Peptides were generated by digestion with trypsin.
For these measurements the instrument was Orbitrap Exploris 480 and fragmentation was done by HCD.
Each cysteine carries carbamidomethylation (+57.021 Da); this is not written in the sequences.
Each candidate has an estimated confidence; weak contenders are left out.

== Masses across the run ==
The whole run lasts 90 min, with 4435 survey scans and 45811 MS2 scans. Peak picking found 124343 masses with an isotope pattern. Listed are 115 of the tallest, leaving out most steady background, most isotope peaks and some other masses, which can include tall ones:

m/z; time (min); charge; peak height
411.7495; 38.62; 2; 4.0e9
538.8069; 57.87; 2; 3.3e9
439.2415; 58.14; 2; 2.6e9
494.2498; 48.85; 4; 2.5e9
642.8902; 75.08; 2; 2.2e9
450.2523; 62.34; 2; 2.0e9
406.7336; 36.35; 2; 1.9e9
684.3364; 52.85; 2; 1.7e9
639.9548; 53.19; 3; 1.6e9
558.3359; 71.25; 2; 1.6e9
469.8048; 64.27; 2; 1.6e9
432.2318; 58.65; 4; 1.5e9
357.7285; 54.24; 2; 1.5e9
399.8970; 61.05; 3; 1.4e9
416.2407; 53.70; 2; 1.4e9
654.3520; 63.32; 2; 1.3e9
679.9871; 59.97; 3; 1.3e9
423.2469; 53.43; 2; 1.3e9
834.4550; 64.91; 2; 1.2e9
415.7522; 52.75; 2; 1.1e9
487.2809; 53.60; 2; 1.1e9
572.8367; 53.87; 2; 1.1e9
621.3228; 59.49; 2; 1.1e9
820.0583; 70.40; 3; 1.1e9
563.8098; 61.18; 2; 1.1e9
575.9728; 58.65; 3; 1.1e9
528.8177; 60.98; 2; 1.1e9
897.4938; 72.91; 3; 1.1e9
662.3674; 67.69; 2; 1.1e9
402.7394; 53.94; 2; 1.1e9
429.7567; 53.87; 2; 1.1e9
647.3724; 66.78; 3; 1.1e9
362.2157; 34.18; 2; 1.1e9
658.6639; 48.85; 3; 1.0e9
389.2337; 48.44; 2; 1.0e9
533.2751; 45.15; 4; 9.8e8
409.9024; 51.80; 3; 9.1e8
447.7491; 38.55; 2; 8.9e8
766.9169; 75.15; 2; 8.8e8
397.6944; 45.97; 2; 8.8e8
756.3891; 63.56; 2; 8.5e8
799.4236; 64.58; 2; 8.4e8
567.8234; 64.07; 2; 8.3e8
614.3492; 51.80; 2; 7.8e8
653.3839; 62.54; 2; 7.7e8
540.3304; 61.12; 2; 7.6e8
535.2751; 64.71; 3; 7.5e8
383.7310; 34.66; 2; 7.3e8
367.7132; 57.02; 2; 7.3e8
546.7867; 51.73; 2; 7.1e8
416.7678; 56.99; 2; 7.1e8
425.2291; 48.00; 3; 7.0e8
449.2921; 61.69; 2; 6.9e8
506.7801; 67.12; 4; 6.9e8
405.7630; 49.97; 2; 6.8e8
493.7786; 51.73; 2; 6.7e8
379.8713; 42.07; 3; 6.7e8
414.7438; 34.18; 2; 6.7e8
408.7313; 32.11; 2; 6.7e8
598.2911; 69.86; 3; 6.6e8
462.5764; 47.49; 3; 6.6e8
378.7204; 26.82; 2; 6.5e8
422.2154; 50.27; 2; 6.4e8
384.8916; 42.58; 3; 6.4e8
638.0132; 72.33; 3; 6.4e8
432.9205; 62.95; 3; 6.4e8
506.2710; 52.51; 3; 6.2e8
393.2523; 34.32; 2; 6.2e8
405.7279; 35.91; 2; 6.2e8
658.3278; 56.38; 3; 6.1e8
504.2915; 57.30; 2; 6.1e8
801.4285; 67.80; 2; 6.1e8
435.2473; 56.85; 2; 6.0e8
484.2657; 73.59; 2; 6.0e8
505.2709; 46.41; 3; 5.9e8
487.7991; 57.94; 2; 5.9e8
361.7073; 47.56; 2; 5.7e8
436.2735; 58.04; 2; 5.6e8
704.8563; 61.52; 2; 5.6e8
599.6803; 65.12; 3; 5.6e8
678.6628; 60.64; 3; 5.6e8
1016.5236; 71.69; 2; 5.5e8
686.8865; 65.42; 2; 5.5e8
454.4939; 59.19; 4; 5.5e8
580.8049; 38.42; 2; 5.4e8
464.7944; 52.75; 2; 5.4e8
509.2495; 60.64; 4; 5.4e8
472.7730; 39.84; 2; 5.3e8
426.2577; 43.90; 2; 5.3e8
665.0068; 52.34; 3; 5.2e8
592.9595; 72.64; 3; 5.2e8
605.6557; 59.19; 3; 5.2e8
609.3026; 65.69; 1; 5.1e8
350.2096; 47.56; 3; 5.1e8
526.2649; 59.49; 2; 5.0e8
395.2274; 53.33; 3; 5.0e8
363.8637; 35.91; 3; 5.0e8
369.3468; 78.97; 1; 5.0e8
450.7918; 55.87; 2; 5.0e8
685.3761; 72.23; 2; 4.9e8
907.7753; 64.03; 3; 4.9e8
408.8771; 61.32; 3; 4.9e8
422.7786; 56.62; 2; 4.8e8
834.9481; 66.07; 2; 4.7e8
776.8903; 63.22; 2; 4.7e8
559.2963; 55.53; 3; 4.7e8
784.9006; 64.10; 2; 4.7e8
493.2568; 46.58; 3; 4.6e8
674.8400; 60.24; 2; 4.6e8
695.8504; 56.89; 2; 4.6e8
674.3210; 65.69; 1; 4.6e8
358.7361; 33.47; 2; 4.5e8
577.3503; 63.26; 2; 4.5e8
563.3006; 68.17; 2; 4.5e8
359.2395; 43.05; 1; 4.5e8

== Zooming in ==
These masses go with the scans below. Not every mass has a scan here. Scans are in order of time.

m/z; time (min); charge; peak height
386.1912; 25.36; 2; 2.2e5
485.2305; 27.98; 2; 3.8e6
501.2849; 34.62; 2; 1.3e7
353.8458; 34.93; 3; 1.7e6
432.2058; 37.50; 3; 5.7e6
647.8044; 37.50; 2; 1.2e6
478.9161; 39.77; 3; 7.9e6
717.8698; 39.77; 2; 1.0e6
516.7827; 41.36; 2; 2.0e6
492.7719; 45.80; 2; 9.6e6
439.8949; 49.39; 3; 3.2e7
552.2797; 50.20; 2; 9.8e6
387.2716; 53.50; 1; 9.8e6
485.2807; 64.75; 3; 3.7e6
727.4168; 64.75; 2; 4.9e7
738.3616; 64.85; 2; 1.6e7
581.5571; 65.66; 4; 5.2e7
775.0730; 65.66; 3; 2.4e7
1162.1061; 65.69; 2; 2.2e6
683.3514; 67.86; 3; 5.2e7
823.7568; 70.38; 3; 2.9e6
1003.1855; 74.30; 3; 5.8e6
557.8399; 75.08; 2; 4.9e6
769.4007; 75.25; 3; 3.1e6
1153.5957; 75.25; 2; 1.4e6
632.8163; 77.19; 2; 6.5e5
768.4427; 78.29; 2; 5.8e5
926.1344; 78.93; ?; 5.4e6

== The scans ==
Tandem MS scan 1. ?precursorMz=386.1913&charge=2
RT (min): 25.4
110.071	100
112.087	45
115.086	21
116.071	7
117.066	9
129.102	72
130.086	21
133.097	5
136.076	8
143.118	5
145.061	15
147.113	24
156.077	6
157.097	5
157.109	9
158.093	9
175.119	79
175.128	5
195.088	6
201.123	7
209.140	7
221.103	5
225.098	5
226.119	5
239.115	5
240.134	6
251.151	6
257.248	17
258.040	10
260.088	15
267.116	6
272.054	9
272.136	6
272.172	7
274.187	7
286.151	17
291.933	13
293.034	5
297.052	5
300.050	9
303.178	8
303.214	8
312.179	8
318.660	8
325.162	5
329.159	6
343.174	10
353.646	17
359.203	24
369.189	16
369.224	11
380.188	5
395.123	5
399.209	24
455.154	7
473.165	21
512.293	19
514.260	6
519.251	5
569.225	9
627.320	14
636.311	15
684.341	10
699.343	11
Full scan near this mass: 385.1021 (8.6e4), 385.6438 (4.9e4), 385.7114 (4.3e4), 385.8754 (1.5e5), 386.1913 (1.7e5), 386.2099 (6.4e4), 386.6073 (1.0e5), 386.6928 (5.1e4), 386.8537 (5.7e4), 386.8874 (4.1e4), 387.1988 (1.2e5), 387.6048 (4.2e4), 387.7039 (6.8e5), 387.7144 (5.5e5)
Explained peaks: 175.119 is y1 +R, 312.179 is y2 +H, 399.209 is y3 +S, 512.293 is y4 +L, 627.320 is y5 +D, 684.341 is y6 +G, 145.061 is b2 +SG, 260.088 is b3 +D, 157.109 is y1-18, 158.093 is y1-17, 117.066 is a2, 110.071 is Imm-H, 112.087 is Imm-R-17
Candidate: SGDLSHR, probability 99%

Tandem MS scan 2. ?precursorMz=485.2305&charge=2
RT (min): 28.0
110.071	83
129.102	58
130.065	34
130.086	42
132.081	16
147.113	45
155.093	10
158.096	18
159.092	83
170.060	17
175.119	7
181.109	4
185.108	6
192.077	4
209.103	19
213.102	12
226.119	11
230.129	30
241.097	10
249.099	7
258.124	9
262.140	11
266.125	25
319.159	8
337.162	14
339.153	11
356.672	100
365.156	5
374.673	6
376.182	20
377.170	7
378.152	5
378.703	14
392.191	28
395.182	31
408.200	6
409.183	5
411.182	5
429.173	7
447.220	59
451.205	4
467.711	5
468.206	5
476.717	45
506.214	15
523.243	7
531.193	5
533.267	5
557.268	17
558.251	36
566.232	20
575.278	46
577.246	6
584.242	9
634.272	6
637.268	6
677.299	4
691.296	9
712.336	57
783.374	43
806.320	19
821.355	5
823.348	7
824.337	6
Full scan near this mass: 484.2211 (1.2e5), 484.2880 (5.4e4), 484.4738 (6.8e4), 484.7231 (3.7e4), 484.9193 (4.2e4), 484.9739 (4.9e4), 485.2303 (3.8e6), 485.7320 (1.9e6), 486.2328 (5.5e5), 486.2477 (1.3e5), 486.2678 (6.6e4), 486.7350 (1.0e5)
Explained peaks: 147.113 is y1 +K, 262.140 is y2 +D, 319.159 is y3 +G, 376.182 is y4 +G, 447.220 is y5 +A, 575.278 is y6 +Q, 712.336 is y7 +H, 356.672 is y7^2, 783.374 is y8 +A, 392.191 is y8^2, 258.124 is b2 +WA, 395.182 is b3 +H, 523.243 is b4 +Q, 823.348 is b8, 129.102 is y1-18, 130.086 is y1-17, 557.268 is y6-18, 558.251 is y6-17, 377.170 is b3-18, 506.214 is b4-17, 577.246 is b5-17, 634.272 is b6-17, 691.296 is b7-17, 806.320 is b8-17, 230.129 is a2, 476.717 is parent-17^2, 181.109 is internal-AH-28, 209.103 is internal-AH, 266.125 is internal-HQ, 337.162 is internal-AHQ, 408.200 is internal-AHQA, 110.071 is Imm-H, 159.092 is Imm-W
Candidate: WAHQAGGDK, probability 99%

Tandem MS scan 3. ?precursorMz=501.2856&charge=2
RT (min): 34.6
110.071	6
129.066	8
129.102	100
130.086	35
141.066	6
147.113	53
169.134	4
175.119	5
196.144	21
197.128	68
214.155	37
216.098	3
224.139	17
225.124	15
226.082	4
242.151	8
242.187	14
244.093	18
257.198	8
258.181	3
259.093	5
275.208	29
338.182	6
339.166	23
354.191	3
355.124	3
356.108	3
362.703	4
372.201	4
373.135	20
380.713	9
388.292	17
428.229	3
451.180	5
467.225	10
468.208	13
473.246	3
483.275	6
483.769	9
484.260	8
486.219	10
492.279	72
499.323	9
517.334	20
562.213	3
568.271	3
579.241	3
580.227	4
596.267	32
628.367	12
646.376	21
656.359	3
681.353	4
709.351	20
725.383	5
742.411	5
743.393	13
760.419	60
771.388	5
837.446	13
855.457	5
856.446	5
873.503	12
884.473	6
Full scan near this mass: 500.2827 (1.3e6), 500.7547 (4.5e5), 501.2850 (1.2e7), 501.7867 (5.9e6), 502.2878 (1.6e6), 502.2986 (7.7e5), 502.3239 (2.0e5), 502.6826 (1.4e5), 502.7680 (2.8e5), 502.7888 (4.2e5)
Explained peaks: 147.113 is y1 +K, 275.208 is y2 +K, 388.292 is y3 +L, 517.334 is y4 +E, 646.376 is y5 +E, 760.419 is y6 +N, 380.713 is y6^2, 873.503 is y7 +L, 242.151 is b2 +QL, 855.457 is b7, 428.229 is b7^2, 129.102 is y1-18, 130.086 is y1-17, 257.198 is y2-18, 258.181 is y2-17, 499.323 is y4-18, 628.367 is y5-18, 742.411 is y6-18, 743.393 is y6-17, 372.201 is y6-17^2, 224.139 is b2-18, 225.124 is b2-17, 338.182 is b3-18, 339.166 is b3-17, 467.225 is b4-18, 468.208 is b4-17, 596.267 is b5-18, 709.351 is b6-18, 837.446 is b7-18, 214.155 is a2, 492.279 is parent-18^2, 216.098 is internal-NE-28, 226.082 is internal-NE-18, 242.187 is internal-LK, 244.093 is internal-NE, 259.093 is internal-EE, 355.124 is internal-NEE-18, 373.135 is internal-NEE, 486.219 is internal-LNEE
Candidate: QLNEELKK, probability 99%

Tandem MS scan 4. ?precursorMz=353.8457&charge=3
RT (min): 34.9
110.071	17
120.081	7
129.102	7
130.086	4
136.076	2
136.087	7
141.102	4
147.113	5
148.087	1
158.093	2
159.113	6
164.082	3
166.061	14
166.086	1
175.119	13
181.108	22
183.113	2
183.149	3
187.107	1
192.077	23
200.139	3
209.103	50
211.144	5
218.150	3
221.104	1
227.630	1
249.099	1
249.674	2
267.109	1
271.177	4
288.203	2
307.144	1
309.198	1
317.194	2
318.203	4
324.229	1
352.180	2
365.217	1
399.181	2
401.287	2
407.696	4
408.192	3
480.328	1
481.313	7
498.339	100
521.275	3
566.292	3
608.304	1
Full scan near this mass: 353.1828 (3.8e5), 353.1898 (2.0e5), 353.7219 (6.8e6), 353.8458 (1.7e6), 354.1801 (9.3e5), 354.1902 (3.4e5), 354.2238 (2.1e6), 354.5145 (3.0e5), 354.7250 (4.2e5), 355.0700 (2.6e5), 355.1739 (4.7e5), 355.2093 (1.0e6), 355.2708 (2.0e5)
Explained peaks: 147.113 is y1 +K, 218.150 is y2 +A, 365.217 is y3 +F, 183.113 is y3^2, 566.292 is y5 +SN, 352.180 is y6^2 +H, 129.102 is y1-18, 130.086 is y1-17, 407.696 is y7-18^2, 408.192 is y7-17^2, 200.139 is a2, 110.071 is Imm-H, 120.081 is Imm-F
Candidate: NIEHSNFAK, probability 80% / something else, probability 20%

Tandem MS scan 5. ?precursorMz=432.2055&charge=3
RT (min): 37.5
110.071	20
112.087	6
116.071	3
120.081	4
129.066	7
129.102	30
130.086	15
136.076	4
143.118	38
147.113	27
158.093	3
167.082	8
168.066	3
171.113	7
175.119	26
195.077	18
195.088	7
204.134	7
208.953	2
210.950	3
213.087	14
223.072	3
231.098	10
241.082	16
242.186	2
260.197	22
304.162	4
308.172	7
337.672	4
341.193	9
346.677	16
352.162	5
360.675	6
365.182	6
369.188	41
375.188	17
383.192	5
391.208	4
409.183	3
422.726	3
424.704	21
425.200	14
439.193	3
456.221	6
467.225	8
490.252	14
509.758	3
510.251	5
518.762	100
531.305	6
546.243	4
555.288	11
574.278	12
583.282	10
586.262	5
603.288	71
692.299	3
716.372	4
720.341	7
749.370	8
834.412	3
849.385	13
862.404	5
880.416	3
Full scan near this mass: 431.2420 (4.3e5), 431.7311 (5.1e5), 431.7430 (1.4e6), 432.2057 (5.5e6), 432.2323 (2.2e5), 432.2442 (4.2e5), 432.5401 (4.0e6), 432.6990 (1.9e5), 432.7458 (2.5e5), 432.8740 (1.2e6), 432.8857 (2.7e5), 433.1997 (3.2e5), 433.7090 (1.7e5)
Explained peaks: 175.119 is y1 +R, 304.162 is y2 +E, 467.225 is y3 +Y, 369.188 is y5^2 +NR, 490.252 is y7^2 +IE, 518.762 is y8^2 +G, 583.282 is y9^2 +E, 158.093 is y1-17, 720.341 is y5-17, 360.675 is y5-17^2, 849.385 is y6-17, 424.704 is y6-18^2, 425.200 is y6-17^2, 509.758 is y8-18^2, 510.251 is y8-17^2, 574.278 is y9-18^2, 241.082 is b2-18, 231.098 is a2, 143.118 is internal-GI-28, 171.113 is internal-GI, 112.087 is Imm-R-17, 136.076 is Imm-Y
Candidate: EEGIENRYER, probability 99%

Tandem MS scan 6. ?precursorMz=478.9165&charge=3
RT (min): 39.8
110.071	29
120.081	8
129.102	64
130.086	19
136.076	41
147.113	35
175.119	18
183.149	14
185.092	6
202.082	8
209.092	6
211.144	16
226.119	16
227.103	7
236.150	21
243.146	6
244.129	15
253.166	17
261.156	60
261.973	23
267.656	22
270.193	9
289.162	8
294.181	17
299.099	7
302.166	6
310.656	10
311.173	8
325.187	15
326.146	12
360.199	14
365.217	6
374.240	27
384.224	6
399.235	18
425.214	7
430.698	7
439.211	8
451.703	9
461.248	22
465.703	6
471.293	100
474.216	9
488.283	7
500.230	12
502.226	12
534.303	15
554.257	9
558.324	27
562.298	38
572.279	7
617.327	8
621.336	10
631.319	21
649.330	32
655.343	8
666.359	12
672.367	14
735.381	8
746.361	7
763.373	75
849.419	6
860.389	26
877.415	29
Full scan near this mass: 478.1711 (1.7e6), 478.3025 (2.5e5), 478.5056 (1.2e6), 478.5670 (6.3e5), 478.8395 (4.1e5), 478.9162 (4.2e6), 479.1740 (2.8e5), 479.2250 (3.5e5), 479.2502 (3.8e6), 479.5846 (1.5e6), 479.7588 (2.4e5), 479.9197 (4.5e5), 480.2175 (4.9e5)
Explained peaks: 147.113 is y1 +K, 261.156 is y2 +N, 374.240 is y3 +L, 471.293 is y4 +P, 236.150 is y4^2, 558.324 is y5 +S, 672.367 is y6 +N, 270.193 is b2 +LR, 399.235 is b3 +E, 562.298 is b4 +Y, 649.330 is b5 +S, 763.373 is b6 +N, 877.415 is b7 +N, 439.211 is b7^2, 129.102 is y1-18, 130.086 is y1-17, 243.146 is y2-18, 244.129 is y2-17, 655.343 is y6-17, 253.166 is b2-17, 631.319 is b5-18, 860.389 is b7-17, 430.698 is b7-17^2, 474.216 is b8-17^2, 534.303 is a4, 621.336 is a5, 735.381 is a6, 849.419 is a7, 183.149 is internal-PL-28, 185.092 is internal-SP, 202.082 is internal-SN, 211.144 is internal-PL, 325.187 is internal-PLN, 136.076 is Imm-Y
Candidate: LREYSNNSPLNK, probability 99%

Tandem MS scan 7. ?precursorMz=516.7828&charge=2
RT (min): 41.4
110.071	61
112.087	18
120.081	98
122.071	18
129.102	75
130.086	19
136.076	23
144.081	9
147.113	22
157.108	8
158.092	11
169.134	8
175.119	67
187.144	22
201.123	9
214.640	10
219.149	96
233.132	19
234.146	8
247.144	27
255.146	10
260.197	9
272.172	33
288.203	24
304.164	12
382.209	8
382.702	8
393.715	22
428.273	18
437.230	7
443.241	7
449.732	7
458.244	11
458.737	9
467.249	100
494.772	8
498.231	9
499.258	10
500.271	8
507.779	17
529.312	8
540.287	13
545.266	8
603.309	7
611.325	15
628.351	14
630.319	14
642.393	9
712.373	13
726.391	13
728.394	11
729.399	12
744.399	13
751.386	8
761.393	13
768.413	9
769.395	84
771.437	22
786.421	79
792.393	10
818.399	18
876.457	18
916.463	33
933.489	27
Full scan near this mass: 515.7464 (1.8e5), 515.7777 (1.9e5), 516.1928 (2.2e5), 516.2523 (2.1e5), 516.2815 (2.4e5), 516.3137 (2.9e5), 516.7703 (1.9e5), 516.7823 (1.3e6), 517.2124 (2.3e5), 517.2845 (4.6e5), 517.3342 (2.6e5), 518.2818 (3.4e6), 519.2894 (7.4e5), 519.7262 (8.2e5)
Explained peaks: 175.119 is y1 +R, 272.172 is y2 +P, 428.273 is y3 +R, 628.351 is y5 +AE, 729.399 is y6 +T, 786.421 is y7 +G, 393.715 is y7^2, 933.489 is y8 +F, 467.249 is y8^2, 247.144 is b2 +VF, 304.164 is b3 +G, 761.393 is b7, 157.108 is y1-18, 158.092 is y1-17, 255.146 is y2-17, 540.287 is y4-17, 611.325 is y5-17, 712.373 is y6-17, 768.413 is y7-18, 769.395 is y7-17, 916.463 is y8-17, 458.737 is y8-17^2, 458.244 is b5-18, 219.149 is a2, 507.779 is parent-18^2, 112.087 is Imm-R-17, 120.081 is Imm-F
Candidate: VFGTAERPR, probability 99%

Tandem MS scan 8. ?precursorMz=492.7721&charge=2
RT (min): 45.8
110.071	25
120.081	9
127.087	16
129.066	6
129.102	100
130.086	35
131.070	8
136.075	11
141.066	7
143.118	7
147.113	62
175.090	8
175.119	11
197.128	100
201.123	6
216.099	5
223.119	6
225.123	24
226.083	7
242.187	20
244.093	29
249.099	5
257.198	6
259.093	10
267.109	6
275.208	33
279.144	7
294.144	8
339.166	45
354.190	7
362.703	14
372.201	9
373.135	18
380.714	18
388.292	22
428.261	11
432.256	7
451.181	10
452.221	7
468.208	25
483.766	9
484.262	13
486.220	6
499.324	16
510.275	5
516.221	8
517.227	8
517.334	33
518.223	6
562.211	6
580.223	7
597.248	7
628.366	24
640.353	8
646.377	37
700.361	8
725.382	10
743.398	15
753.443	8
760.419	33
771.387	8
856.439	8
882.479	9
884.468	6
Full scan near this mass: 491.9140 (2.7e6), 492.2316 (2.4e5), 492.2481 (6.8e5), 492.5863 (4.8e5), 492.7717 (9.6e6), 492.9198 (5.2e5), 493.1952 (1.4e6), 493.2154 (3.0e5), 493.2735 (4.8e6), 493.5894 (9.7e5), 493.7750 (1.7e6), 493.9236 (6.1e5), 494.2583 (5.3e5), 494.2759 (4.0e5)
Against scan 3, the neutral mass is about 17.03 Da lighter. Recurring here: that scan's y1, y2, y3, y4, y5, y6 and y6^2. Shifted by that mass: scan 3's b2 to 225.123.
Explained peaks: 147.113 is y1 +K, 275.208 is y2 +K, 388.292 is y3 +L, 517.334 is y4 +E, 646.377 is y5 +E, 760.419 is y6 +N, 380.714 is y6^2, 225.123 is b2 +(pyro)-QL, 339.166 is b3 +N, 468.208 is b4 +E, 597.248 is b5 +E, 129.102 is y1-18, 130.086 is y1-17, 257.198 is y2-18, 499.324 is y4-18, 628.366 is y5-18, 743.398 is y6-17, 372.201 is y6-17^2, 451.181 is b4-17, 580.223 is b5-17, 197.128 is a2, 483.766 is parent-18^2, 484.262 is parent-17^2, 216.099 is internal-NE-28, 226.083 is internal-NE-18, 242.187 is internal-LK, 244.093 is internal-NE, 259.093 is internal-EE, 373.135 is internal-NEE, 486.220 is internal-LNEE
Candidate: (pyro)-QLNEELKK, probability 99%

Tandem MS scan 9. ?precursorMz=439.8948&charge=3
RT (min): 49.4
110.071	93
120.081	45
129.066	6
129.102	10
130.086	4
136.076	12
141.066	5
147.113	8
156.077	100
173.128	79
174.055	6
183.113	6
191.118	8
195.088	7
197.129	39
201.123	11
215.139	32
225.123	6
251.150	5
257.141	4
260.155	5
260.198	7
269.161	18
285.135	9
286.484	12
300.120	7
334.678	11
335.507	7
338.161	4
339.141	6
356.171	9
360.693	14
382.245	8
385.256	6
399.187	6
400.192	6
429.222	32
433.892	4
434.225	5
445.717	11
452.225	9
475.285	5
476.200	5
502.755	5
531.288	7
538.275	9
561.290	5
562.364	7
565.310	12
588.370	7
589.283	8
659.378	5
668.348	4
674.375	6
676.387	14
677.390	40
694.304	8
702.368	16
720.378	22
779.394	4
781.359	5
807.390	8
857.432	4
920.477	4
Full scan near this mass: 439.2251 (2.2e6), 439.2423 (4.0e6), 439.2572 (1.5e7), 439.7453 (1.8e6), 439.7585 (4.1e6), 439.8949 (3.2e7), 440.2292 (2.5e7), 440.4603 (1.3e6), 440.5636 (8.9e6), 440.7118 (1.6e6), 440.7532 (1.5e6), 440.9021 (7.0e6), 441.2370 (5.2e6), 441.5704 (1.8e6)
Explained peaks: 156.077 is y1 +H, 269.161 is y2 +L, 382.245 is y3 +L, 260.155 is y4^2 +H, 720.378 is y7 +GSG, 360.693 is y7^2, 857.432 is y8 +H, 429.222 is y8^2, 502.755 is y9^2 +F, 335.507 is y9^3, 538.275 is y10^2 +A, 400.192 is b8^2, 251.150 is y2-18, 702.368 is y7-18, 225.123 is b2-18, 781.359 is b8-18, 215.139 is a2, 433.892 is parent-18^3, 195.088 is internal-HG, 257.141 is internal-FH-28, 285.135 is internal-FH, 339.141 is internal-HGSG, 356.171 is internal-AFH, 110.071 is Imm-H, 120.081 is Imm-F, 434.225 is parent-18^3 isotope
Candidate: ELAFHGSGHLLH, probability 98%

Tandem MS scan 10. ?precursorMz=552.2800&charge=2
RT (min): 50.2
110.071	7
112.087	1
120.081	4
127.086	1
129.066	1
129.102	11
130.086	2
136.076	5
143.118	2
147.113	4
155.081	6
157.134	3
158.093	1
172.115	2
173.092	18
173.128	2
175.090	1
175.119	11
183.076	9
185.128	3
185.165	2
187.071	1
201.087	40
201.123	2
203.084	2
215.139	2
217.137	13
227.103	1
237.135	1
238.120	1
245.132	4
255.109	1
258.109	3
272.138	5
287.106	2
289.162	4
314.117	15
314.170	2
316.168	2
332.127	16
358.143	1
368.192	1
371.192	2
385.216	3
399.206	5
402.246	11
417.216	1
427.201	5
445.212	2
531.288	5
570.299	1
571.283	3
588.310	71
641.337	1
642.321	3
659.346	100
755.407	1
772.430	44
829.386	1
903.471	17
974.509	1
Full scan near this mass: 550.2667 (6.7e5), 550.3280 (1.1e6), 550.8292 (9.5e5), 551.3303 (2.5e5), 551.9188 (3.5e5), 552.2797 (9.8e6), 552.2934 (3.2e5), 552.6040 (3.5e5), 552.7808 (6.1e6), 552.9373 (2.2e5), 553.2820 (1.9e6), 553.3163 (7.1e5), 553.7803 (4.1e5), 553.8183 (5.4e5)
Explained peaks: 175.119 is y1 +R, 289.162 is y2 +N, 402.246 is y3 +I, 531.288 is y4 +E, 588.310 is y5 +G, 659.346 is y6 +A, 772.430 is y7 +L, 903.471 is y8 +M, 974.509 is y9 +A, 201.087 is b2 +EA, 332.127 is b3 +M, 445.212 is b4 +L, 158.093 is y1-17, 272.138 is y2-17, 385.216 is y3-17, 570.299 is y5-18, 571.283 is y5-17, 641.337 is y6-18, 642.321 is y6-17, 755.407 is y7-17, 183.076 is b2-18, 314.117 is b3-18, 427.201 is b4-18, 173.092 is a2, 417.216 is a4, 129.066 is internal-AG, 157.134 is internal-LA-28, 175.090 is internal-AM-28, 185.128 is internal-LA, 187.071 is internal-GE, 203.084 is internal-AM, 217.137 is internal-ML-28, 245.132 is internal-ML, 258.109 is internal-AGE, 316.168 is internal-AML, 371.192 is internal-LAGE, 112.087 is Imm-R-17
Candidate: EAMLAGEINR, probability 99%

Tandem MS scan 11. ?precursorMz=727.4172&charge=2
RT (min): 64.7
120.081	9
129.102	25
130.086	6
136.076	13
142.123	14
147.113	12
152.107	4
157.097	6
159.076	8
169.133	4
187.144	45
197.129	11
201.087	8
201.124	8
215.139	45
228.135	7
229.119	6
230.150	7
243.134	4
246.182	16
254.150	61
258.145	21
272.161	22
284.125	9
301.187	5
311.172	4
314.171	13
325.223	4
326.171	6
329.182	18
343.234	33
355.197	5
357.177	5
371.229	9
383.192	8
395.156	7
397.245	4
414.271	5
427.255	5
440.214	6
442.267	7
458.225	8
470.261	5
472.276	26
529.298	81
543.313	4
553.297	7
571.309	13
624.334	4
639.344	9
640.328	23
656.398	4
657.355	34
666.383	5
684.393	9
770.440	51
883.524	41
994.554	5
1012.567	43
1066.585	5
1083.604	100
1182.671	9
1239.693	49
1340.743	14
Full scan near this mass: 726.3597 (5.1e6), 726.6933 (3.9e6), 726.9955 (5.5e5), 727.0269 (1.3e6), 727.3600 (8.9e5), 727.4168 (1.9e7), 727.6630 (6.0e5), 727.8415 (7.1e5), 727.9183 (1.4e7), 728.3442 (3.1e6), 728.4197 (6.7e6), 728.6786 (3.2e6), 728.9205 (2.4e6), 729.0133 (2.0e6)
Explained peaks: 147.113 is y1 +K, 246.182 is y2 +V, 472.276 is y4 +PE, 529.298 is y5 +G, 657.355 is y6 +Q, 770.440 is y7 +L, 883.524 is y8 +L, 1012.567 is y9 +E, 1083.604 is y10 +A, 1182.671 is y11 +V, 1239.693 is y12 +G, 1340.743 is y13 +T, 215.139 is b2 +IT, 272.161 is b3 +G, 371.229 is b4 +V, 442.267 is b5 +A, 571.309 is b6 +E, 684.393 is b7 +L, 129.102 is y1-18, 130.086 is y1-17, 639.344 is y6-18, 640.328 is y6-17, 994.554 is y9-18, 1066.585 is y10-17, 197.129 is b2-18, 254.150 is b3-18, 553.297 is b6-18, 666.383 is b7-18, 187.144 is a2, 343.234 is a4, 414.271 is a5, 543.313 is a6, 656.398 is a7, 157.097 is internal-GV, 159.076 is internal-TG, 201.087 is internal-AE, 201.124 is internal-EV-28, 228.135 is internal-GVA, 229.119 is internal-EV, 243.134 is internal-EL, 258.145 is internal-TGV, 284.125 is internal-GPE, 314.171 is internal-AEL, 326.171 is internal-PEV, 329.182 is internal-TGVA, 357.177 is internal-GVAE, 383.192 is internal-GPEV, 427.255 is internal-AELL
Candidate: ITGVAELLQGPEVK, probability 99%

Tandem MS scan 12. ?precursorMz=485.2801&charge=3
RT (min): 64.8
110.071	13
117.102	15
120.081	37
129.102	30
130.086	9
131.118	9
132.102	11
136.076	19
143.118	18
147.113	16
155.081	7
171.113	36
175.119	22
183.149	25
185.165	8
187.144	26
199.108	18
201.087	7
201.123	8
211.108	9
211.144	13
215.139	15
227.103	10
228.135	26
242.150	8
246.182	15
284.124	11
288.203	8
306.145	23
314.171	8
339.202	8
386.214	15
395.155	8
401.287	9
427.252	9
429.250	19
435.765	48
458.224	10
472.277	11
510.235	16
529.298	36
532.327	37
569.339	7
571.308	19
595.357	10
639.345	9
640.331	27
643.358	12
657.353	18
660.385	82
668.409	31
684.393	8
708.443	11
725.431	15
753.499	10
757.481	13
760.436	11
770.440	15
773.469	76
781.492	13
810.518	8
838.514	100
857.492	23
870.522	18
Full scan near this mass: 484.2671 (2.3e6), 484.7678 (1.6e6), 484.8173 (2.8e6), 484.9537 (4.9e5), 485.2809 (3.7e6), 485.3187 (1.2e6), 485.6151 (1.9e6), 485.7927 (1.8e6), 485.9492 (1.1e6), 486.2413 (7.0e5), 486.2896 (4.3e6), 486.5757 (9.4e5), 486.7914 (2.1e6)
Same neutral mass as scan 11, in a different charge state and at about the same time. Shared peaks include scan 11's b6, b7, y1, y2, y4, y5, y6 and y7.
Explained peaks: 147.113 is y1 +K, 246.182 is y2 +V, 472.277 is y4 +PE, 529.298 is y5 +G, 657.353 is y6 +Q, 770.440 is y7 +L, 215.139 is b2 +IT, 571.308 is b6, 684.393 is b7 +L, 129.102 is y1-18, 130.086 is y1-17, 639.345 is y6-18, 640.331 is y6-17, 187.144 is a2
Candidate: ITGVAELLQGPEVK, probability 99%

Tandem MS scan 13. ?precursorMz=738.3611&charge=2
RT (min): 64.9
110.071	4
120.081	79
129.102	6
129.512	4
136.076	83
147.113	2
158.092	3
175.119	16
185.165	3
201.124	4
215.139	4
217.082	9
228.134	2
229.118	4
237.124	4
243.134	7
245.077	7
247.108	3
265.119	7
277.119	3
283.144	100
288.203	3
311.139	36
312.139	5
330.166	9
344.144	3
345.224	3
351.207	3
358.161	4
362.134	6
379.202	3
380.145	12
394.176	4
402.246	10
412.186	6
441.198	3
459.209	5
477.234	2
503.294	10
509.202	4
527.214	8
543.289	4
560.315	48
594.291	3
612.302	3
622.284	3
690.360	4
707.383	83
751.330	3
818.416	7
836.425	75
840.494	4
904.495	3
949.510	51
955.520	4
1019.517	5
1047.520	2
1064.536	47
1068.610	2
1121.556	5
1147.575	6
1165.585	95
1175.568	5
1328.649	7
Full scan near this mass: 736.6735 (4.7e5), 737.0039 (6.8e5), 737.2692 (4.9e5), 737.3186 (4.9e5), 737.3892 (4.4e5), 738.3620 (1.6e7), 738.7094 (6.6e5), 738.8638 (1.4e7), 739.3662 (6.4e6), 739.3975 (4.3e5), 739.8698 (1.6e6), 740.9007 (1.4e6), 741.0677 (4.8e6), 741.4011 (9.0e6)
Explained peaks: 175.119 is y1 +R, 288.203 is y2 +L, 345.224 is y3 +G, 402.246 is y4 +G, 503.294 is y5 +T, 560.315 is y6 +G, 707.383 is y7 +F, 836.425 is y8 +E, 949.510 is y9 +L, 1064.536 is y10 +D, 1165.585 is y11 +T, 1328.649 is y12 +Y, 311.139 is b2 +FY, 412.186 is b3 +T, 527.214 is b4 +D, 158.092 is y1-17, 543.289 is y6-17, 690.360 is y7-17, 818.416 is y8-18, 1147.575 is y11-18, 394.176 is b3-18, 509.202 is b4-18, 622.284 is b5-18, 751.330 is b6-18, 283.144 is a2, 201.124 is internal-DL-28, 215.139 is internal-LE-28, 217.082 is internal-TD, 228.134 is internal-GGL, 229.118 is internal-DL, 237.124 is internal-YT-28, 243.134 is internal-LE, 247.108 is internal-YT-18, 265.119 is internal-YT, 277.119 is internal-EF, 330.166 is internal-TDL, 358.161 is internal-DLE, 362.134 is internal-YTD-18, 380.145 is internal-YTD, 459.209 is internal-TDLE, 120.081 is Imm-F, 136.076 is Imm-Y
Candidate: FYTDLEFGTGGLR, probability 99%

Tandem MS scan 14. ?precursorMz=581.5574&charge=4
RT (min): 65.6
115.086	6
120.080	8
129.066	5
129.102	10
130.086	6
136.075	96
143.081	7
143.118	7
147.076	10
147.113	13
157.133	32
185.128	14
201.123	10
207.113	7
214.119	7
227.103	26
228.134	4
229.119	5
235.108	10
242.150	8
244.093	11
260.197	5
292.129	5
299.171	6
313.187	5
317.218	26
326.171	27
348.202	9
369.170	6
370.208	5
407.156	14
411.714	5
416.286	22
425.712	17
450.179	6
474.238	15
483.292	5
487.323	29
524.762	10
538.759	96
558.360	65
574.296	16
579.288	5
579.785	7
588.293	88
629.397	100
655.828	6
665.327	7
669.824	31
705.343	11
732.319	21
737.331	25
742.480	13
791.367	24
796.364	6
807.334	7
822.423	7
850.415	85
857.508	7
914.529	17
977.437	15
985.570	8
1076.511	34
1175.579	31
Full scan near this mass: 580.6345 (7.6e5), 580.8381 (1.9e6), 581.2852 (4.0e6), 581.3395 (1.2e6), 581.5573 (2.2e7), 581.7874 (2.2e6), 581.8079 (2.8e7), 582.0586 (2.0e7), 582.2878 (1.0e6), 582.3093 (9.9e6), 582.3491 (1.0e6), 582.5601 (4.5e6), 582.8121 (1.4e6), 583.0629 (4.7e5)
Explained peaks: 147.113 is y1 +K, 260.197 is y2 +L, 317.218 is y3 +G, 416.286 is y4 +V, 487.323 is y5 +A, 558.360 is y6 +A, 629.397 is y7 +A, 742.480 is y8 +I, 857.508 is y9 +D, 914.529 is y10 +G, 985.570 is y11 +A, 737.331 is b6, 369.170 is b6^2, 850.415 is b7 +I, 425.712 is b7^2, 474.238 is b8^2 +P, 1076.511 is b9 +E, 538.759 is b9^2, 1175.579 is b10 +V, 588.293 is b10^2, 669.824 is b11^2 +Y, 705.343 is b12^2 +A, 791.367 is b14^2 +GD, 129.102 is y1-18, 130.086 is y1-17, 579.288 is b10-18^2, 579.785 is b10-17^2, 822.423 is a7, 115.086 is internal-AA-28, 129.066 is internal-AG, 143.081 is internal-AA, 157.133 is internal-IA-28, 185.128 is internal-IA, 201.123 is internal-EV-28, 207.113 is internal-YA-28, 214.119 is internal-AAA, 227.103 is internal-PE, 228.134 is internal-AVG, 229.119 is internal-EV, 235.108 is internal-YA, 242.150 is internal-AAV, 244.093 is internal-AGD, 292.129 is internal-YAG, 299.171 is internal-AAVG, 313.187 is internal-AAAV, 326.171 is internal-PEV, 407.156 is internal-YAGD, 136.075 is Imm-Y
Candidate: ANHREEIPEVYAGDIAAAVGLK, probability 99%

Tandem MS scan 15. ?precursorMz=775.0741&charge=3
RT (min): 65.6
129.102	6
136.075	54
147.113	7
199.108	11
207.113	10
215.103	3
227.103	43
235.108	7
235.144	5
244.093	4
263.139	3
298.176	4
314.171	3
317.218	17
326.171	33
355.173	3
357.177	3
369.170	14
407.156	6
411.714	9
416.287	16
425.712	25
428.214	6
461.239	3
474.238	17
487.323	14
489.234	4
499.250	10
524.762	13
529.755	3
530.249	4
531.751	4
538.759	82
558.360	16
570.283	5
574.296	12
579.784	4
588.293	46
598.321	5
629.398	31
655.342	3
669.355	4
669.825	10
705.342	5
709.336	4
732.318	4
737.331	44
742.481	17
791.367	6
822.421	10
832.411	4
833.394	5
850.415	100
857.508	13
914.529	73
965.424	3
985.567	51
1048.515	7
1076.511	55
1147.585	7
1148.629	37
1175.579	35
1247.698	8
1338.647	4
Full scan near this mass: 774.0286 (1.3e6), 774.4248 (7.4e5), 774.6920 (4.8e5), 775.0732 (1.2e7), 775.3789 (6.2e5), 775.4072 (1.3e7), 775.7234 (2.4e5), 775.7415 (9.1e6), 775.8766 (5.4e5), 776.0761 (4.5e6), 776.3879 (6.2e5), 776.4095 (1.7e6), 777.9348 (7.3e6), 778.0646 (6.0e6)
The same neutral mass as scan 14, in a different charge state and at about the same time. Shared peaks include that scan's y4, y5, y6, y7, y8, y9, y10 and y11.
Explained peaks: 147.113 is y1 +K, 317.218 is y3 +GL, 416.287 is y4 +V, 487.323 is y5 +A, 558.360 is y6 +A, 629.398 is y7 +A, 742.481 is y8 +I, 857.508 is y9 +D, 914.529 is y10 +G, 985.567 is y11 +A, 1148.629 is y12 +Y, 1247.698 is y13 +V, 737.331 is b6, 369.170 is b6^2, 850.415 is b7 +I, 425.712 is b7^2, 474.238 is b8^2 +P, 1076.511 is b9 +E, 538.759 is b9^2, 1175.579 is b10 +V, 588.293 is b10^2, 1338.647 is b11 +Y, 669.825 is b11^2, 705.342 is b12^2 +A, 791.367 is b14^2 +GD, 129.102 is y1-18, 461.239 is b4-18, 832.411 is b7-18, 833.394 is b7-17, 529.755 is b9-18^2, 530.249 is b9-17^2, 579.784 is b10-17^2, 709.336 is a6, 822.421 is a7, 1048.515 is a9, 1147.585 is a10, 199.108 is internal-PE-28, 207.113 is internal-YA-28, 227.103 is internal-PE, 235.108 is internal-YA, 235.144 is internal-VY-28, 244.093 is internal-AGD, 263.139 is internal-VY, 326.171 is internal-PEV, 357.177 is internal-AGDI, 407.156 is internal-YAGD, 489.234 is internal-PEVY, 136.075 is Imm-Y
Candidate: ANHREEIPEVYAGDIAAAVGLK, probability 99%

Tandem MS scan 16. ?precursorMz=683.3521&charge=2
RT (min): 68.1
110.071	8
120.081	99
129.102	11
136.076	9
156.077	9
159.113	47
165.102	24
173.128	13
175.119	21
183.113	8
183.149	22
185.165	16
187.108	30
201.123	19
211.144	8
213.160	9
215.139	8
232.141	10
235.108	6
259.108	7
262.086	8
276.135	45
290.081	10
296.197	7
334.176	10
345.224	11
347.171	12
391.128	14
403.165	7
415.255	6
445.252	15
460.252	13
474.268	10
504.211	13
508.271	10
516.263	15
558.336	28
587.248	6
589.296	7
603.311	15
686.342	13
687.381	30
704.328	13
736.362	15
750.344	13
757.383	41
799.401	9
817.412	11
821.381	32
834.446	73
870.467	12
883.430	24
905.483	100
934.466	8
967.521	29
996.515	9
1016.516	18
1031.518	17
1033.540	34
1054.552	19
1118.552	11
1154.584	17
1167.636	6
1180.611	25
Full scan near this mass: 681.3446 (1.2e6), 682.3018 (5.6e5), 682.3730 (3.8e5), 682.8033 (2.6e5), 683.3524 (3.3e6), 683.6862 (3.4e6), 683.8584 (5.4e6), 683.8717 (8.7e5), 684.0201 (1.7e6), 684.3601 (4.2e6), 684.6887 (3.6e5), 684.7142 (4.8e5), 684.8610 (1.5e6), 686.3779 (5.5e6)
Explained peaks: nothing assigned
Candidate: no confident match
Part of the spectrum fits: VTITCEIISPIAM(ox)EEGLR (3+, m/z 683.35): 175.119 is y1, 201.123 is b2, 345.224 is y3, 415.255 is b4, 474.268 is y4, 603.311 is y5, 704.328 is b6, 750.344 is y6, 817.412 is b7, 821.381 is y7, 934.466 is y8, 1031.518 is y9, 1118.552 is y10

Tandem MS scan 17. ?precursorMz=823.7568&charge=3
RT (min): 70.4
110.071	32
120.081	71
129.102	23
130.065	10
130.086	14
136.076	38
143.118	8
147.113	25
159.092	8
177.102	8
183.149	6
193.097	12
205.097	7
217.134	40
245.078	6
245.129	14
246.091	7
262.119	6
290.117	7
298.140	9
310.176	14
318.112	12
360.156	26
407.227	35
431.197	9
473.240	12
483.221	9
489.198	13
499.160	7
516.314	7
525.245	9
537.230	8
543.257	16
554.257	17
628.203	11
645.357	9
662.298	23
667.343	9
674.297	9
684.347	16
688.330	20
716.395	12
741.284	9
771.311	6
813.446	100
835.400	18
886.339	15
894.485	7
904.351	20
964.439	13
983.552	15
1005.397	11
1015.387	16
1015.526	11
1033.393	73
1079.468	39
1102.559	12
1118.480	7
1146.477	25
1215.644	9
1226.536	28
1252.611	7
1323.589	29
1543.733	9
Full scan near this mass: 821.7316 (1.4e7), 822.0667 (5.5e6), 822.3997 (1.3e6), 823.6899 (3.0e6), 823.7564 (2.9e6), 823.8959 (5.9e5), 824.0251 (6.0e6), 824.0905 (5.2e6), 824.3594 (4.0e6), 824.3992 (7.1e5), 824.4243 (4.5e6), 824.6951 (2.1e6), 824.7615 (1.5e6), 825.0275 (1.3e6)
Explained peaks: 147.113 is y1 +K, 516.314 is y5, 645.357 is y6 +E, 716.395 is y7 +A, 813.446 is y8 +P, 407.227 is y8^2, 983.552 is y10 +GL, 684.347 is b6, 894.485 is b8 +PI, 1252.611 is b11 +GWD, 1543.733 is b14 +SFG, 129.102 is y1-18, 130.086 is y1-17, 318.112 is b3-17, 193.097 is a2, 298.140 is internal-PAE, 483.221 is internal-PAENA, 554.257 is internal-PAENAA, 110.071 is Imm-H, 120.081 is Imm-F, 136.076 is Imm-Y, 159.092 is Imm-W
Candidate: GYNVLHPIGWDSFGLPAENAAIK, probability 90%
Probably mixed in: EYLHMDDEIPFDEFSQYYK (3+, m/z 823.69): 310.176 is y2, 473.240 is y3, 543.257 is b4, 674.297 is b5, 688.330 is y5, 835.400 is y6, 904.351 is b7, 964.439 is y7, 1033.393 is b8, 1079.468 is y8, 1146.477 is b9, 1226.536 is y9, 1323.589 is y10

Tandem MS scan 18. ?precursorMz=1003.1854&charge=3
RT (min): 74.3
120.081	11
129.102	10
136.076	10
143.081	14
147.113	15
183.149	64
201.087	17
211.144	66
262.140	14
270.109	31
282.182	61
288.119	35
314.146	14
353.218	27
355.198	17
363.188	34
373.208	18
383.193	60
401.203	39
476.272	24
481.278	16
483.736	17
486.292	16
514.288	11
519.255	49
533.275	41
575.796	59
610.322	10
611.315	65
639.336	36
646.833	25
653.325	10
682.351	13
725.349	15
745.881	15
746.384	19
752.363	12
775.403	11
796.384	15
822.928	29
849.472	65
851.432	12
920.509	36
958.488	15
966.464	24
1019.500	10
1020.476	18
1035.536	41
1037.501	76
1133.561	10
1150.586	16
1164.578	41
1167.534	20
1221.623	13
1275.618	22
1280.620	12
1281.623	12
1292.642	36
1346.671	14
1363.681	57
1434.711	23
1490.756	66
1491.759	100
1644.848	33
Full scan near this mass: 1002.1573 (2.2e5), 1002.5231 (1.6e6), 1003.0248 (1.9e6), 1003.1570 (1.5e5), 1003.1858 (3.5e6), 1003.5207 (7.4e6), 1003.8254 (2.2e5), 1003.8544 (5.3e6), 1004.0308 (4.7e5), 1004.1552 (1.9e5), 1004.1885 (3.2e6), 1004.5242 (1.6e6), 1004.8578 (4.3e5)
Explained peaks: 147.113 is y1 +K, 262.140 is y2 +D, 363.188 is y3 +T, 476.272 is y4 +L, 639.336 is y5 +Y, 849.472 is y7 +PI, 920.509 is y8 +A, 1035.536 is y9 +D, 1164.578 is y10 +E, 1434.711 is y13 +AAQ, 822.928 is y15^2 +PL, 143.081 is b2 +AA, 314.146 is b4 +GN, 752.363 is b8, 851.432 is b9 +V, 966.464 is b10 +D, 1037.501 is b11 +A, 1150.586 is b12 +L, 1221.623 is b13 +A, 129.102 is y1-18, 1019.500 is b11-18, 1020.476 is b11-17, 1133.561 is b12-17, 1346.671 is b15-17, 183.149 is internal-PL-28, 211.144 is internal-PL, 282.182 is internal-APL, 353.218 is internal-AAPL, 481.278 is internal-PLAAQ, 610.322 is internal-PLAAQE, 653.325 is internal-PNNLVD, 136.076 is Imm-Y
Candidate: AAGNPNNLVDALAAAPLAAQEDAPIYLTDK, probability 99%

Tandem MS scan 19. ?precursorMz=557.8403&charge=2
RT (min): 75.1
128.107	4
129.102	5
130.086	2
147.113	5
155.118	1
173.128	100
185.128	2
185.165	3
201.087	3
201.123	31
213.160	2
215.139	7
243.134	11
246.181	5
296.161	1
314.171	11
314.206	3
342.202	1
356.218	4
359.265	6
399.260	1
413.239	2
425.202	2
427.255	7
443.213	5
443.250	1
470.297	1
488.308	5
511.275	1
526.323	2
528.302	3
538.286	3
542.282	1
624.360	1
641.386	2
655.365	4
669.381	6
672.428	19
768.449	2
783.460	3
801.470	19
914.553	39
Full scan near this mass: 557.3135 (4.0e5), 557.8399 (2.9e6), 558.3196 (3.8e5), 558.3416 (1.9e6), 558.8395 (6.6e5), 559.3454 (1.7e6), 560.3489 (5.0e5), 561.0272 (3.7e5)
Explained peaks: 147.113 is y1 +K, 246.181 is y2 +V, 359.265 is y3 +L, 488.308 is y4 +E, 672.428 is y6 +LA, 801.470 is y7 +E, 914.553 is y8 +L, 201.123 is b2 +TV, 314.206 is b3 +L, 443.250 is b4 +E, 129.102 is y1-18, 130.086 is y1-17, 470.297 is y4-18, 783.460 is y7-18, 173.128 is a2, 185.128 is internal-LA, 185.165 is internal-VL-28, 201.087 is internal-AE, 213.160 is internal-VL, 215.139 is internal-LE-28, 243.134 is internal-LE, 296.161 is internal-ELA-18, 314.171 is internal-ELA, 342.202 is internal-VLE, 356.218 is internal-LEL, 413.239 is internal-AELV, 427.255 is internal-LELA, 443.213 is internal-ELAE
Candidate: TVLELAELVK, probability 99%

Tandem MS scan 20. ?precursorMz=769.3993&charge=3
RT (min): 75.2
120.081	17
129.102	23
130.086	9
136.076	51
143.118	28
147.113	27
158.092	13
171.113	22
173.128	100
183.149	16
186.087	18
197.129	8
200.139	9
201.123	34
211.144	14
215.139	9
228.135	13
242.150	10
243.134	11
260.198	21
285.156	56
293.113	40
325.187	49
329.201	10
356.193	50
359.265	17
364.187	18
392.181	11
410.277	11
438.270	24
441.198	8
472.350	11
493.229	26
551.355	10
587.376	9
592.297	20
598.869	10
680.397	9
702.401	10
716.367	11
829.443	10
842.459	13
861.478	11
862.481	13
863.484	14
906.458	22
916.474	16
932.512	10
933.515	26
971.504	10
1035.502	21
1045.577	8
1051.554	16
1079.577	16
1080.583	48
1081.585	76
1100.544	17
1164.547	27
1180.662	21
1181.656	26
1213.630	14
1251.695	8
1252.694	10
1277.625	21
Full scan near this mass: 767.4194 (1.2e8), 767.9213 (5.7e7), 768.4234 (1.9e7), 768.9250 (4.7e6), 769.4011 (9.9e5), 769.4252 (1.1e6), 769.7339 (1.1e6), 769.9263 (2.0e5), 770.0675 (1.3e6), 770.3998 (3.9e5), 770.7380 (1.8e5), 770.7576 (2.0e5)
Explained peaks: 147.113 is y1 +K, 260.198 is y2 +L, 359.265 is y3 +V, 472.350 is y4 +I, 587.376 is y5 +D, 702.401 is y6 +D, 906.458 is y8 +GM(ox), 1035.502 is y9 +E, 1164.547 is y10 +E, 1277.625 is y11 +L, 201.123 is b2 +SI, 364.187 is b3 +Y, 493.229 is b4 +E, 592.297 is b5 +V, 916.474 is b8 +PLN, 129.102 is y1-18, 130.086 is y1-17, 842.459 is y8-64, 971.504 is y9-64, 1100.544 is y10-64, 1213.630 is y11-64, 173.128 is a2, 325.187 is internal-PLN, 392.181 is internal-YEV, 438.270 is internal-PLNI, 551.355 is internal-PLNIL, 680.397 is internal-PLNILE, 136.076 is Imm-Y
Candidate: SIYEVPLNILEEGM(ox)DDIVLK, probability 99%

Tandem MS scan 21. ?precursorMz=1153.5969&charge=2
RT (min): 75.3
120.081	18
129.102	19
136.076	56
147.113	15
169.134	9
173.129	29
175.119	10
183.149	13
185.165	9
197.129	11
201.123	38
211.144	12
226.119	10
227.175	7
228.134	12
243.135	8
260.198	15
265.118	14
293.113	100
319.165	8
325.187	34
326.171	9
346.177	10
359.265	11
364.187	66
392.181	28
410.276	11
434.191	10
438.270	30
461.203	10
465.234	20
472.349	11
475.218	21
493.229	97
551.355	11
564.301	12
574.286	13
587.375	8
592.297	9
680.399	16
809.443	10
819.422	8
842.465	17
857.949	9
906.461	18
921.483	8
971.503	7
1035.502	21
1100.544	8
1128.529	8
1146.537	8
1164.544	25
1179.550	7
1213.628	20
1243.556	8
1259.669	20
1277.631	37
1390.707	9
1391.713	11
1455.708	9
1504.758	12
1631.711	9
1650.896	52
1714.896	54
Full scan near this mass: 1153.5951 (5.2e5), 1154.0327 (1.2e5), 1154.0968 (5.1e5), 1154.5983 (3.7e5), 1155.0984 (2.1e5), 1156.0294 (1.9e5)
Same neutral mass as scan 20, in a different charge state and at about the same time. The peaks in common include scan 20's y2, y3, y4, y5, y8, y9, y10 and y11.
Explained peaks: 147.113 is y1 +K, 260.198 is y2 +L, 359.265 is y3 +V, 472.349 is y4 +I, 587.375 is y5 +D, 906.461 is y8 +GM(ox)D, 1035.502 is y9 +E, 1164.544 is y10 +E, 1277.631 is y11 +L, 1390.707 is y12 +I, 1504.758 is y13 +N, 1714.896 is y15 +PL, 857.949 is y15^2, 201.123 is b2 +SI, 364.187 is b3 +Y, 493.229 is b4 +E, 592.297 is b5 +V, 129.102 is y1-18, 842.465 is y8-64, 971.503 is y9-64, 1100.544 is y10-64, 1146.537 is y10-18, 1213.628 is y11-64, 1650.896 is y15-64, 346.177 is b3-18, 475.218 is b4-18, 574.286 is b5-18, 173.129 is a2, 465.234 is a4, 564.301 is a5, 169.134 is internal-VP-28, 183.149 is internal-PL-28, 197.129 is internal-VP, 211.144 is internal-PL, 227.175 is internal-IL, 228.134 is internal-LN, 243.135 is internal-LE, 265.118 is internal-YE-28, 293.113 is internal-YE, 325.187 is internal-PLN, 326.171 is internal-EVP, 392.181 is internal-YEV, 438.270 is internal-PLNI, 551.355 is internal-PLNIL, 680.399 is internal-PLNILE, 136.076 is Imm-Y, 1391.713 is y12 isotope
Candidate: SIYEVPLNILEEGM(ox)DDIVLK, probability 99%

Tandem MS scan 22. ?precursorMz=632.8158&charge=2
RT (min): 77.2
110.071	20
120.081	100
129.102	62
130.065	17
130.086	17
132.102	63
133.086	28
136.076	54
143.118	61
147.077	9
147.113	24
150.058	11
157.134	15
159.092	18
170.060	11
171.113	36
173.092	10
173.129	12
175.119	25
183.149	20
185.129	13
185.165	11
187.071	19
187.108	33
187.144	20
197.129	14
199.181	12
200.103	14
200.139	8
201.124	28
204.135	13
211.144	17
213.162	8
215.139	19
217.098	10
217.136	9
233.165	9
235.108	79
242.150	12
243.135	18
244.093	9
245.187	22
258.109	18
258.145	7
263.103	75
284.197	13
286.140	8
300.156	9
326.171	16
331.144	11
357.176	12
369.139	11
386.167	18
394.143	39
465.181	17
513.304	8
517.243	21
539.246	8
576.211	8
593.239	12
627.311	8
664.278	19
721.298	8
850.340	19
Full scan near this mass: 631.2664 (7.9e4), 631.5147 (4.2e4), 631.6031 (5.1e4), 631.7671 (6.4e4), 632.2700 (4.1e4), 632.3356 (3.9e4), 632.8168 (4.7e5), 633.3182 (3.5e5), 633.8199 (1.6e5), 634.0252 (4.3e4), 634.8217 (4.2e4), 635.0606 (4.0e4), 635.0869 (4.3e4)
Explained peaks: 132.102 is y1 +L, 245.187 is y2 +L, 263.103 is b2 +DF, 394.143 is b3 +M, 465.181 is b4 +A, 593.239 is b5 +Q, 664.278 is b6 +A, 721.298 is b7 +G, 850.340 is b8 +E, 284.197 is y3-18, 576.211 is b5-17, 235.108 is a2, 258.109 is internal-AGE, 300.156 is internal-GEL, 331.144 is internal-MAQ, 357.176 is internal-GELG, 386.167 is internal-QAGE, 120.081 is Imm-F
Candidate: DFMAQAGELGLL, probability 99%

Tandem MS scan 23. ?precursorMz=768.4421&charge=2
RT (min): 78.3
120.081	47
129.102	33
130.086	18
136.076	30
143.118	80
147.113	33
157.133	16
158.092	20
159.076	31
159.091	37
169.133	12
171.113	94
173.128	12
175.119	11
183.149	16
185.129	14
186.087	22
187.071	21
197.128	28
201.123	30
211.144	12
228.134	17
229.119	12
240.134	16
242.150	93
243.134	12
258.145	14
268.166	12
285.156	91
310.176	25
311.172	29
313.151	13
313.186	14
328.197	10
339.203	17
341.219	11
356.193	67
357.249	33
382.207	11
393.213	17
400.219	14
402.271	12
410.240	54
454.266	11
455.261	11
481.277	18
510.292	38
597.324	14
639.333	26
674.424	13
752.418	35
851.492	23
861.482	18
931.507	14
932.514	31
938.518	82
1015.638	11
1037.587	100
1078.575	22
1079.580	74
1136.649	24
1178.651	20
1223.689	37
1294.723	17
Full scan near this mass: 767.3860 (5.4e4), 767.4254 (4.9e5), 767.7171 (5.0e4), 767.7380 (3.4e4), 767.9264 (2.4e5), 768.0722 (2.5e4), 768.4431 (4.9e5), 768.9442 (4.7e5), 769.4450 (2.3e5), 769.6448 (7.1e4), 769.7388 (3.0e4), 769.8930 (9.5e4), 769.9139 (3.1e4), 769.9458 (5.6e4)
Explained peaks: 147.113 is y1 +K, 310.176 is y2 +Y, 510.292 is y4 +SI, 639.333 is y5 +E, 752.418 is y6 +L, 851.492 is y7 +V, 938.518 is y8 +S, 1037.587 is y9 +V, 1136.649 is y10 +V, 1223.689 is y11 +S, 1294.723 is y12 +A, 171.113 is b2 +GL, 242.150 is b3 +A, 313.186 is b4 +A, 400.219 is b5 +S, 129.102 is y1-18, 130.086 is y1-17, 382.207 is b5-18, 481.277 is b6-18, 143.118 is a2, 157.133 is internal-LA-28, 159.076 is internal-AS, 173.128 is internal-SI-28, 185.129 is internal-LA, 201.123 is internal-SI, 240.134 is internal-ASV-18, 243.134 is internal-LE, 258.145 is internal-ASV, 136.076 is Imm-Y
Candidate: GLAASVVSVLESIYK, probability 90%
Probably mixed in: AVNAVFASIEEALAK (2+, m/z 766.92): 285.156 is b3, 356.193 is b4, 402.271 is y4, 455.261 is b5, 931.507 is y9, 1078.575 is y10

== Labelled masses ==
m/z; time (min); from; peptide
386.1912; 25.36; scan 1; SGDLSHR
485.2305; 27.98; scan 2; WAHQAGGDK
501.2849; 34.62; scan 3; QLNEELKK
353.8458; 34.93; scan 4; NIEHSNFAK (uncertain)
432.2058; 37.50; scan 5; EEGIENRYER
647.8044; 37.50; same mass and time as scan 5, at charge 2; EEGIENRYER
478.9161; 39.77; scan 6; LREYSNNSPLNK
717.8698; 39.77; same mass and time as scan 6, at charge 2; LREYSNNSPLNK
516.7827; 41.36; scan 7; VFGTAERPR
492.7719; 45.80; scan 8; (pyro)-QLNEELKK
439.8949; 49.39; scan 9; ELAFHGSGHLLH
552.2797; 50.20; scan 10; EAMLAGEINR
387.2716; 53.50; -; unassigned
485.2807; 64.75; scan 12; ITGVAELLQGPEVK
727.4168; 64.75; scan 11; ITGVAELLQGPEVK
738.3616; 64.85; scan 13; FYTDLEFGTGGLR
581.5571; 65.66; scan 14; ANHREEIPEVYAGDIAAAVGLK
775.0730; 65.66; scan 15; ANHREEIPEVYAGDIAAAVGLK
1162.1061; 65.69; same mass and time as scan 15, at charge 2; ANHREEIPEVYAGDIAAAVGLK
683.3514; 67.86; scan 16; unassigned
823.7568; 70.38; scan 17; GYNVLHPIGWDSFGLPAENAAIK
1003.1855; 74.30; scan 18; AAGNPNNLVDALAAAPLAAQEDAPIYLTDK
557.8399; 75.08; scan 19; TVLELAELVK
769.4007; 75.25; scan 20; SIYEVPLNILEEGM(ox)DDIVLK
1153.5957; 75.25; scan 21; SIYEVPLNILEEGM(ox)DDIVLK
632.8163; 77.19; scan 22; DFMAQAGELGLL
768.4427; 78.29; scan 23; GLAASVVSVLESIYK
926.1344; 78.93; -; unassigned